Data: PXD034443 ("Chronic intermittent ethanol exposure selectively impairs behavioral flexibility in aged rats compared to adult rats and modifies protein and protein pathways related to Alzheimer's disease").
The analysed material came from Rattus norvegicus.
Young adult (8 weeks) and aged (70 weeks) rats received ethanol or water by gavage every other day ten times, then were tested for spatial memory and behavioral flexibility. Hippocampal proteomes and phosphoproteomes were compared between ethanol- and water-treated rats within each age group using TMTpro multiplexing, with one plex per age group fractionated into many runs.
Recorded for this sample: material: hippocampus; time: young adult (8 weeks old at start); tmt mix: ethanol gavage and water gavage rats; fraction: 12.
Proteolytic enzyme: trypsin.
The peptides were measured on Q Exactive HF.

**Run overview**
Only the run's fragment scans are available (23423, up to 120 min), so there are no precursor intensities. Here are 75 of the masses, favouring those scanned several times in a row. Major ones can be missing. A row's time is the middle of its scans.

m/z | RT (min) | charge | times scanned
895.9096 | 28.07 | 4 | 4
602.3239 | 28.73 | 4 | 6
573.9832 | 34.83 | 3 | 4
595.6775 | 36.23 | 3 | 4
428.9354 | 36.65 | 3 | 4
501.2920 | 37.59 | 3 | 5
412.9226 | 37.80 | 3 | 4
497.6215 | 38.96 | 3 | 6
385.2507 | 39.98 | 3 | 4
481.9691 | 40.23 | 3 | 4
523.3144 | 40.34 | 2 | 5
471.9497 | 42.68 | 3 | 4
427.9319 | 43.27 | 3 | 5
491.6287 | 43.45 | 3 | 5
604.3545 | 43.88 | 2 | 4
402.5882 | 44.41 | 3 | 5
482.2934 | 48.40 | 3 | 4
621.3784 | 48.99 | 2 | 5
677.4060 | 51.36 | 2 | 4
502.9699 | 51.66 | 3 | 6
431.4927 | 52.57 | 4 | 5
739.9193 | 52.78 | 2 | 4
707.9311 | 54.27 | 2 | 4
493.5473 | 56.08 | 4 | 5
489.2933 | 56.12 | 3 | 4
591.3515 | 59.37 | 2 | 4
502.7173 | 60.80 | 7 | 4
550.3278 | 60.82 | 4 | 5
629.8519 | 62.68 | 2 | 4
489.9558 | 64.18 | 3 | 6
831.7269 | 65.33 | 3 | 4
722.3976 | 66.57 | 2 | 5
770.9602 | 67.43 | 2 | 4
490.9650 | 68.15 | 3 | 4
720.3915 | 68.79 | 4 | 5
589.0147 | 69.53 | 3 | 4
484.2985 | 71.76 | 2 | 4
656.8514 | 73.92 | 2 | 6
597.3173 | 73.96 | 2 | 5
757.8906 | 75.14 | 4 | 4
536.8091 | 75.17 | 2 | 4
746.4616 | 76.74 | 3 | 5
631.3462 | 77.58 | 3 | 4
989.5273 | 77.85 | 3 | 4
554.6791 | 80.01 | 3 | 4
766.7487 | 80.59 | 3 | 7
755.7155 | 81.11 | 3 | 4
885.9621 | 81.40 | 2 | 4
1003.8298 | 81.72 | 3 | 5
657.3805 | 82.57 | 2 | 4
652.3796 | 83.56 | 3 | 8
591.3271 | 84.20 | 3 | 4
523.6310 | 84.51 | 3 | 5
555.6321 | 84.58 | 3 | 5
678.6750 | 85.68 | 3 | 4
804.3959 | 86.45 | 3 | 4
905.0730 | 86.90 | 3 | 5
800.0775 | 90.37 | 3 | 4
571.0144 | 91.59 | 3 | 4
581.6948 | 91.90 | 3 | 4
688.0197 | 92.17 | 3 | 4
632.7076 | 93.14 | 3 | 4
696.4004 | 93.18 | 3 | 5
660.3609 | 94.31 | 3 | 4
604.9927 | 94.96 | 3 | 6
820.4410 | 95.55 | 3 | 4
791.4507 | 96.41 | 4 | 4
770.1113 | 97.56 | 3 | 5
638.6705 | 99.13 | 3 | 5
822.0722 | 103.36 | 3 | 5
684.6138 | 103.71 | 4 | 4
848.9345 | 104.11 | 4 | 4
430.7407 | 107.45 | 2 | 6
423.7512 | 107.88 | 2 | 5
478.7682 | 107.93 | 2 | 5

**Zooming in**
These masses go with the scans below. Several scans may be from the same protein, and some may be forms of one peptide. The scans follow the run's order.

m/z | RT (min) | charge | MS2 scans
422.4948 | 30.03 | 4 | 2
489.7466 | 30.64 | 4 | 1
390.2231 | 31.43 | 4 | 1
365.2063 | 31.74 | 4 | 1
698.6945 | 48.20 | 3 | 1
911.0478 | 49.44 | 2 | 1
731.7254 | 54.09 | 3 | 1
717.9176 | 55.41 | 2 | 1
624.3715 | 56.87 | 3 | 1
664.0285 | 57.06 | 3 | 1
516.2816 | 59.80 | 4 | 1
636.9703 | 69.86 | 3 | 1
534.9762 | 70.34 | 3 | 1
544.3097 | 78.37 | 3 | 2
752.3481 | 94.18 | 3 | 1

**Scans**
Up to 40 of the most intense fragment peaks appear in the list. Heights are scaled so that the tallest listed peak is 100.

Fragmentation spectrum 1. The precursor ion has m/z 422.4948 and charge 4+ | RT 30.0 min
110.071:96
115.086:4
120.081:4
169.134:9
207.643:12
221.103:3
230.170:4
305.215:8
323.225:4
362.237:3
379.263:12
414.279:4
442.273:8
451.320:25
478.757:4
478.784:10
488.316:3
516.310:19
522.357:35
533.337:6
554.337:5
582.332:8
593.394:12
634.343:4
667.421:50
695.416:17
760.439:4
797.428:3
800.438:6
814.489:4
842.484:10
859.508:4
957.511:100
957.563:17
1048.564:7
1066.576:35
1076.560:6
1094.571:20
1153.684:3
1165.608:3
Peptide candidates: {"[TMTpro]-HMGLVDHAAK[TMTpro]": 0.75}
Explained peaks: 451.320 y1; 522.357 y2; 593.394 y3; 442.273 b1; 842.484 b5; 957.511 b6; 1094.571 b7; 1165.608 b8; 1076.560 b7-H2O; 414.279 a1; 814.489 a5; 1066.576 a7; 110.071 immonium H; 305.215 intact tag

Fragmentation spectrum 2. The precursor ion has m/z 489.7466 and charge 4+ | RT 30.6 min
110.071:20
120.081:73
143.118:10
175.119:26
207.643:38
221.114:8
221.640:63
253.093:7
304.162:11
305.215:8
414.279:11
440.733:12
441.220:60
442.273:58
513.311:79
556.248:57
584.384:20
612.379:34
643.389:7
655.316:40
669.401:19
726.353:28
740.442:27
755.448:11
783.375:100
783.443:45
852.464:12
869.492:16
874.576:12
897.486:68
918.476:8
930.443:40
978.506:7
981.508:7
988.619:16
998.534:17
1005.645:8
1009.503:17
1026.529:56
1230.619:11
Peptide candidates: {"[TMTpro]-HAVGNNEFGAVDHER": 0.99}
Source protein: [Pyruvate dehydrogenase [acetyl-transferring]]-phosphatase 1, mitochondrial (Pdp1, O88483)
Explained peaks: 175.119 y1; 304.162 y2; 441.220 y3; 221.114 y3^2; 556.248 y4; 655.316 y5; 726.353 y6; 783.375 y7; 930.443 y8; 442.273 b1; 221.640 b1^2; 513.311 b2; 612.379 b3; 669.401 b4; 783.443 b5; 897.486 b6; 1026.529 b7; 1230.619 b9; 440.733 b6-NH3^2; 1009.503 b7-NH3; 414.279 a1; 584.384 a3; 755.448 a5; 869.492 a6; 998.534 a7; 253.093 internal DH; 110.071 immonium H; 120.081 immonium F; 305.215 intact tag

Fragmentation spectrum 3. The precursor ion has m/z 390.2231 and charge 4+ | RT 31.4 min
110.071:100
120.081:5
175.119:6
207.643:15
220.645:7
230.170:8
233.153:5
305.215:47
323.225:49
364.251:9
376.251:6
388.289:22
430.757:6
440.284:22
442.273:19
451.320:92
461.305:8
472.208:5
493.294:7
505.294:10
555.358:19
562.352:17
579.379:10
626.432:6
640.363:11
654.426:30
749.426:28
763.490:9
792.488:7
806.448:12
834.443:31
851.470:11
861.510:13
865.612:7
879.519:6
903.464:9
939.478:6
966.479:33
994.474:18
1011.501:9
Peptide candidates: {"[TMTpro]-TSFHGC[Carbamidomethyl]IK[TMTpro]": 0.99}
Source protein: Basement membrane-specific heparan sulfate proteoglycan core protein (Lama1, D4A409)
Explained peaks: 451.320 y1; 493.294 b2; 640.363 b3; 834.443 b5; 994.474 b6; 806.448 a5; 966.479 a6; 110.071 immonium H; 120.081 immonium F; 305.215 intact tag

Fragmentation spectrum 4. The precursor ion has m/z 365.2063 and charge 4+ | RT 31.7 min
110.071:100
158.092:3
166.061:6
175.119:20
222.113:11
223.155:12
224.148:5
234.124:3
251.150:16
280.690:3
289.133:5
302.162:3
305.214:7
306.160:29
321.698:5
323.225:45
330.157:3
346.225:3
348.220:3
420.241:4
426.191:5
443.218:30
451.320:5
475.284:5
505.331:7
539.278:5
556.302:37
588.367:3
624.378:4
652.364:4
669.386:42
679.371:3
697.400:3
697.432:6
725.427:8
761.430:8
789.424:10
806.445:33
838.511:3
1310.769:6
Peptide candidates: {"[TMTpro]-M[Oxidation]SIHLIHMR": 0.50, "[TMTpro]-M[Oxidation]SLHLIHMR": 0.50}
Source protein: HIG1 domain family member 1A, mitochondrial (Higd1a, Q8VH49)
Explained peaks for the first candidate: 175.119 y1; 306.160 y2; 443.218 y3; 222.113 y3^2; 556.302 y4; 669.386 y5; 806.445 y6; 539.278 b2; 652.364 b3; 789.424 b4; 158.092 y1-NH3; 289.133 y2-NH3; 426.191 y3-NH3; 475.284 b2-CH4SO; 588.367 b3-CH4SO; 725.427 b4-CH4SO; 838.511 b5-CH4SO; 761.430 a4; 223.155 internal IH-CO; 251.150 internal IH; 110.071 immonium H; 305.214 intact tag

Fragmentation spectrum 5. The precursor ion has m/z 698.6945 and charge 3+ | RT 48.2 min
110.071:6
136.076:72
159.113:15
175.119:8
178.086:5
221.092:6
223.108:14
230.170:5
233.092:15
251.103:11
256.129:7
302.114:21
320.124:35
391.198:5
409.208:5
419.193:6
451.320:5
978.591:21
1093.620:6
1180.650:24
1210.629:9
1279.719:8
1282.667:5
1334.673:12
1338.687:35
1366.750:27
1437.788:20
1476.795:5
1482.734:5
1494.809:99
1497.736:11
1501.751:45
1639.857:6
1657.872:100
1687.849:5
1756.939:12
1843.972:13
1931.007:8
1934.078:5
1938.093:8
Peptide candidates: {"YSSVYGASVSDEELK[TMTpro]R": 0.99}
Source protein: Coiled-coil-helix-coiled-coil-helix domain containing 3 (Chchd3, A0A8I6AD55)
Explained peaks: 175.119 y1; 978.591 y5; 1093.620 y6; 1180.650 y7; 1279.719 y8; 1366.750 y9; 1437.788 y10; 1494.809 y11; 1657.872 y12; 1756.939 y13; 1843.972 y14; 1931.007 y15; 251.103 b2; 1476.795 y11-H2O; 1639.857 y12-H2O; 233.092 b2-H2O; 320.124 b3-H2O; 419.193 b4-H2O; 223.108 a2; 221.092 internal YG; 391.198 internal VYGA; 136.076 immonium Y

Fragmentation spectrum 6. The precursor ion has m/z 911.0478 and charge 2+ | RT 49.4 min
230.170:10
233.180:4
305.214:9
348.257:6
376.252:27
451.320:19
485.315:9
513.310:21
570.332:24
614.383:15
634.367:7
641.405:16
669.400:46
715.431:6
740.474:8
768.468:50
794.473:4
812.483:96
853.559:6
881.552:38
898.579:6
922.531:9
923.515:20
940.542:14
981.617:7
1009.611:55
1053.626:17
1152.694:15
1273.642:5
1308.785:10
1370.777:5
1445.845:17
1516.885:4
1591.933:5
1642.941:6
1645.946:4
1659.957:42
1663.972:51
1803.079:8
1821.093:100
Peptide candidates: {"[TMTpro]-AHGVVIQPTYK[TMTpro]": 0.99}
Source protein: OX-2 membrane glycoprotein (Cd200, P04218)
Explained peaks: 451.320 y1; 614.383 y2; 715.431 y3; 812.483 y4; 940.542 y5; 1053.626 y6; 1152.694 y7; 1308.785 y9; 1445.845 y10; 376.252 b1; 513.310 b2; 570.332 b3; 669.400 b4; 768.468 b5; 881.552 b6; 1009.611 b7; 1370.777 b10; 794.473 y4-H2O; 922.531 y5-H2O; 923.515 y5-NH3; 348.257 a1; 485.315 a2; 641.405 a4; 740.474 a5; 853.559 a6; 981.617 a7; 1821.093 precursor; 305.214 intact tag

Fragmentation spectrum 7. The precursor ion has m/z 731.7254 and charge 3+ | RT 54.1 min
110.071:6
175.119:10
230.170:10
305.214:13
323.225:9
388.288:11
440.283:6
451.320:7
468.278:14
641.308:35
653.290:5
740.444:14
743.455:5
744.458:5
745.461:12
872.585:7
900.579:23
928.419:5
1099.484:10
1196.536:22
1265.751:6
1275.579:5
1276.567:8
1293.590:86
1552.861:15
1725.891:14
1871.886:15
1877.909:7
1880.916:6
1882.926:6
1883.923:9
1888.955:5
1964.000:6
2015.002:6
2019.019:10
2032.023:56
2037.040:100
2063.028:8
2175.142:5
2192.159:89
Peptide candidates: {"[TMTpro]-YK[TMTpro]PPGNATDMSTFR": 0.99}
Source protein: Intraflagellar transport protein 81 homolog (Ift81, P83829)
Explained peaks: 175.119 y1; 641.308 y5; 928.419 y8; 1099.484 y10; 1196.536 y11; 1293.590 y12; 1725.891 y13; 468.278 b1; 900.579 b2; 1265.751 b6; 1552.861 b9; 1275.579 y12-H2O; 1276.567 y12-NH3; 440.283 a1; 872.585 a2; 305.214 intact tag

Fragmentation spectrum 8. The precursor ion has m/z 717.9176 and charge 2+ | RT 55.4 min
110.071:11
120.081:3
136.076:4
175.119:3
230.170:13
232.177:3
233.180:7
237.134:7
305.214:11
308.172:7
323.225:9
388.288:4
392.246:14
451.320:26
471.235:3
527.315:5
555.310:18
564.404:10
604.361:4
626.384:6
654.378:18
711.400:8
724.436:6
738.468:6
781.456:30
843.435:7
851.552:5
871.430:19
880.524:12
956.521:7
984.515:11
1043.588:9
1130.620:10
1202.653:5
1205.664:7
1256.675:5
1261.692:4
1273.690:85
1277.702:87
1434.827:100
Peptide candidates: {"[TMTpro]-SYVGC[Carbamidomethyl]IK[TMTpro]": 0.99}
Source protein: Basement membrane-specific heparan sulfate proteoglycan core protein (Lama1, D4A409)
Explained peaks: 451.320 y1; 564.404 y2; 724.436 y3; 781.456 y4; 880.524 y5; 1043.588 y6; 392.246 b1; 555.310 b2; 654.378 b3; 711.400 b4; 871.430 b5; 984.515 b6; 527.315 a2; 626.384 a3; 843.435 a5; 956.521 a6; 1434.827 precursor; 136.076 immonium Y; 305.214 intact tag

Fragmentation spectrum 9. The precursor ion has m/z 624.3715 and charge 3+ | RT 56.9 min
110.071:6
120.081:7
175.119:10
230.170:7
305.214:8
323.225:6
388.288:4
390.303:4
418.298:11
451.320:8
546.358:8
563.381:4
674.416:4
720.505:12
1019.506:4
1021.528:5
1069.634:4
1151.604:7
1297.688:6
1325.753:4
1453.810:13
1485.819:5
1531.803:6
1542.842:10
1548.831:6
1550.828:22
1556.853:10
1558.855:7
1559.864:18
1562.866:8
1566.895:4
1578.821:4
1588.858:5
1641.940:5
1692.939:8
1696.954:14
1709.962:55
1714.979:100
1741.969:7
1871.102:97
Peptide candidates: {"[TMTpro]-IQQQFSDLK[TMTpro]R": 0.99}
Source protein: Pre-mRNA-processing factor 6 (Prpf6, A1A5S1)
Explained peaks: 175.119 y1; 720.505 y3; 1069.634 y6; 1325.753 y8; 1453.810 y9; 418.298 b1; 546.358 b2; 674.416 b3; 1151.604 b7; 390.303 a1; 1871.102 precursor; 120.081 immonium F; 305.214 intact tag

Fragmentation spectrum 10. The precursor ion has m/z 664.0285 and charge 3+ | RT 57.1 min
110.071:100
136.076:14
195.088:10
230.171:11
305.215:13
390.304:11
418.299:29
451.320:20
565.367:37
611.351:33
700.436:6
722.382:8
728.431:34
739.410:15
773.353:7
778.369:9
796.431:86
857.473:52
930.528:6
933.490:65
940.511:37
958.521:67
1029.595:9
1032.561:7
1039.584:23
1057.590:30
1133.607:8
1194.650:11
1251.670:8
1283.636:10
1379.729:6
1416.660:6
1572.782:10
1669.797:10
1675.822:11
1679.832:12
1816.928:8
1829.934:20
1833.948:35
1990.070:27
Peptide candidates: {"[TMTpro]-IFYETVHGQC[Carbamidomethyl]K[TMTpro]": 0.99}
Source protein: Fetuin-B (Fetub, Q9QX79)
Explained peaks: 451.320 y1; 611.351 y2; 739.410 y3; 796.431 y4; 933.490 y5; 1032.561 y6; 1133.607 y7; 1572.782 y10; 418.299 b1; 565.367 b2; 728.431 b3; 857.473 b4; 958.521 b5; 1057.590 b6; 1194.650 b7; 1251.670 b8; 1379.729 b9; 722.382 y3-NH3; 940.511 b5-H2O; 1039.584 b6-H2O; 390.304 a1; 700.436 a3; 930.528 a5; 1029.595 a6; 1990.070 precursor; 195.088 internal HG; 110.071 immonium H; 136.076 immonium Y; 305.215 intact tag

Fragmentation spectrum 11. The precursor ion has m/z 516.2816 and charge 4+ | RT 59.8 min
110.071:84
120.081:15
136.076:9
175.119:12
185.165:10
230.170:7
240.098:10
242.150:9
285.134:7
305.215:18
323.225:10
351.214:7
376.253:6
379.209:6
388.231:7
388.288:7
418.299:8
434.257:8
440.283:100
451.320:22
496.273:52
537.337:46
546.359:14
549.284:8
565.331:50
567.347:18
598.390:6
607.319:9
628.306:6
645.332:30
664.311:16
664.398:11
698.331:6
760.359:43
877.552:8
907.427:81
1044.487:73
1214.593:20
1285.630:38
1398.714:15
Peptide candidates: {"[TMTpro]-PYVIAGLHFDQEVNR": 0.99}
Source protein: Ethanolamine-phosphate cytidylyltransferase (Pcyt2, O88637)
Explained peaks: 175.119 y1; 388.231 y3; 645.332 y5; 760.359 y6; 907.427 y7; 1044.487 y8; 1214.593 y10; 1285.630 y11; 1398.714 y12; 565.331 b2; 664.398 b3; 628.306 y5-NH3; 537.337 a2; 242.150 internal IAG; 285.134 internal HF; 379.209 internal AGLH; 110.071 immonium H; 120.081 immonium F; 136.076 immonium Y; 305.215 intact tag

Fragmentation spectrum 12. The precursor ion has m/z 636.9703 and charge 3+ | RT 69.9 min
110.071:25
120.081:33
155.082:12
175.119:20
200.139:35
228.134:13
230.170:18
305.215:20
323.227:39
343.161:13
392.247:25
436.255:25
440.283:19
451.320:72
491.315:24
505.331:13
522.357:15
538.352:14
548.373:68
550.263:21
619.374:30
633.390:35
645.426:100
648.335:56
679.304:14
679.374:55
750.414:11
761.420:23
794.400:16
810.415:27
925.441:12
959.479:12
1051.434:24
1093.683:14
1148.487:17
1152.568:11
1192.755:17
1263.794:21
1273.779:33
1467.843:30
Peptide candidates: {"[TMTpro]-MPDLPGAEDEPYDR": 0.99}
Source protein: Kynurenine--oxoglutarate transaminase 1 (Kyat1, Q08415)
Explained peaks: 175.119 y1; 550.263 y4; 679.304 y5; 1051.434 y9; 1148.487 y10; 436.255 b1; 648.335 b3; 761.420 b4; 305.215 intact tag

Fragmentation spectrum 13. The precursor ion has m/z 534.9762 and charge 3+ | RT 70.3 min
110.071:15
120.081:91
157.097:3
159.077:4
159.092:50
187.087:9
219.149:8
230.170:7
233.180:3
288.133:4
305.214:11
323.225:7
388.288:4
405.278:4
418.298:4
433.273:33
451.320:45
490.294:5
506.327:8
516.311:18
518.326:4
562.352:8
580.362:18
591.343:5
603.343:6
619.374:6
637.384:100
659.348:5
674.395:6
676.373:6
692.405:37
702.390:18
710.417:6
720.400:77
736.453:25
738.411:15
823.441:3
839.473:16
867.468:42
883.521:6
Peptide candidates: {"[TMTpro]-QTWFVGEK[TMTpro]": 0.99}
Source protein: Glutathione S-transferase Mu 4 (Gstm4, Q5BK56)
Explained peaks: 451.320 y1; 580.362 y2; 637.384 y3; 736.453 y4; 883.521 y5; 433.273 b1; 720.400 b3; 867.468 b4; 562.352 y2-H2O; 619.374 y3-H2O; 516.311 b2-H2O; 702.390 b3-H2O; 405.278 a1; 506.327 a2; 692.405 a3; 839.473 a4; 157.097 internal VG; 288.133 internal TW; 120.081 immonium F; 159.092 immonium W; 305.214 intact tag

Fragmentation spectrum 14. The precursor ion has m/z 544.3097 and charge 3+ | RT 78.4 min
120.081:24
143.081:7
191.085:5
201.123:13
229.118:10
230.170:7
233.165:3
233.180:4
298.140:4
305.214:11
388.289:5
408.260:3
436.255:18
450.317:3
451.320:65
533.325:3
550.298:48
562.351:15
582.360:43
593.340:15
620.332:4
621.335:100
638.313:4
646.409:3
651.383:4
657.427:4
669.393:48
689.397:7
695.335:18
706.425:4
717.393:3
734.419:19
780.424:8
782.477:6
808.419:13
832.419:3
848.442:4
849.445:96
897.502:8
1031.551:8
Peptide candidates: {"[TMTpro]-MNALDLSMK[TMTpro]": 0.99}
Source protein: Heme oxygenase 2 (Hmox2, P23711)
Explained peaks: 451.320 y1; 582.360 y2; 669.393 y3; 782.477 y4; 897.502 y5; 436.255 b1; 550.298 b2; 621.335 b3; 734.419 b4; 849.445 b5; 651.383 y3-H2O; 717.393 b4-NH3; 832.419 b5-NH3; 1031.551 b7-H2O; 408.260 a1; 593.340 a3; 706.425 a4; 201.123 internal LS; 229.118 internal LD; 305.214 intact tag

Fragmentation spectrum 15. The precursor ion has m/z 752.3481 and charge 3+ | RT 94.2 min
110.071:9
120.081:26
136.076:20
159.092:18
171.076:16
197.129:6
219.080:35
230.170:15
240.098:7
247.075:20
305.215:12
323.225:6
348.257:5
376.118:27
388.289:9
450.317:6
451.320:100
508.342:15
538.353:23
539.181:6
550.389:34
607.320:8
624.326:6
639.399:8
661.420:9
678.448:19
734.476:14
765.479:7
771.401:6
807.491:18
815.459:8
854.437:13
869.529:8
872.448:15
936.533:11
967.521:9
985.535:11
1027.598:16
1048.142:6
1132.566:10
Peptide candidates: {"DMEYFFGENWEEQVK[TMTpro]": 0.99}
Source protein: Heme oxygenase 2 (Hmox2, P23711)
Explained peaks: 451.320 y1; 550.389 y2; 678.448 y3; 807.491 y4; 936.533 y5; 247.075 b2; 376.118 b3; 539.181 b4; 661.420 y3-NH3; 219.080 a2; 120.081 immonium F; 136.076 immonium Y; 159.092 immonium W; 305.215 intact tag

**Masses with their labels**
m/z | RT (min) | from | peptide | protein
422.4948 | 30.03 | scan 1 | [TMTpro]-HMGLVDHAAK[TMTpro] (uncertain) | -
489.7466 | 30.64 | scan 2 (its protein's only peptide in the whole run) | [TMTpro]-HAVGNNEFGAVDHER | Pdp1 (rests on one peptide)
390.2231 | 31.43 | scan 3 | [TMTpro]-TSFHGC[Carbamidomethyl]IK[TMTpro] | Lama1
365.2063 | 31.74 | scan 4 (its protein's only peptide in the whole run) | [TMTpro]-M[Oxidation]SIHLIHMR (I or L uncertain) | Higd1a (rests on one peptide)
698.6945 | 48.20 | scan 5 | YSSVYGASVSDEELK[TMTpro]R | Chchd3
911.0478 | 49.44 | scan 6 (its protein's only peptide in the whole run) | [TMTpro]-AHGVVIQPTYK[TMTpro] | Cd200 (rests on one peptide)
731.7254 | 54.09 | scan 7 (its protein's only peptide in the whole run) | [TMTpro]-YK[TMTpro]PPGNATDMSTFR | Ift81 (rests on one peptide)
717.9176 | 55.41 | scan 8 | [TMTpro]-SYVGC[Carbamidomethyl]IK[TMTpro] | Lama1
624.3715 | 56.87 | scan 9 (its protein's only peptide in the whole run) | [TMTpro]-IQQQFSDLK[TMTpro]R | Prpf6 (rests on one peptide)
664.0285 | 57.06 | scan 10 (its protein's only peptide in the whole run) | [TMTpro]-IFYETVHGQC[Carbamidomethyl]K[TMTpro] | Fetub (rests on one peptide)
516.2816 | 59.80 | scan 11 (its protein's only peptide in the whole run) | [TMTpro]-PYVIAGLHFDQEVNR | Pcyt2 (rests on one peptide)
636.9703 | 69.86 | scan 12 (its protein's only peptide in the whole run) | [TMTpro]-MPDLPGAEDEPYDR | Kyat1 (rests on one peptide)
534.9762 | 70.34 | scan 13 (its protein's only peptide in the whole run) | [TMTpro]-QTWFVGEK[TMTpro] | Gstm4 (rests on one peptide)
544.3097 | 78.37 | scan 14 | [TMTpro]-MNALDLSMK[TMTpro] | Hmox2
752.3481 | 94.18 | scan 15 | DMEYFFGENWEEQVK[TMTpro] | Hmox2

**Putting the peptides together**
- Scans 3 and 8: 2 peptides of Basement membrane-specific heparan sulfate proteoglycan core protein (Lama1, D4A409). These scans cover residues 2460-2466 and 2647-2654 of its 3083 residues.
- Scans 14 and 15: 2 peptides of Heme oxygenase 2 (Hmox2, P23711). These scans cover residues 111-125 and 205-213 of its 315 residues.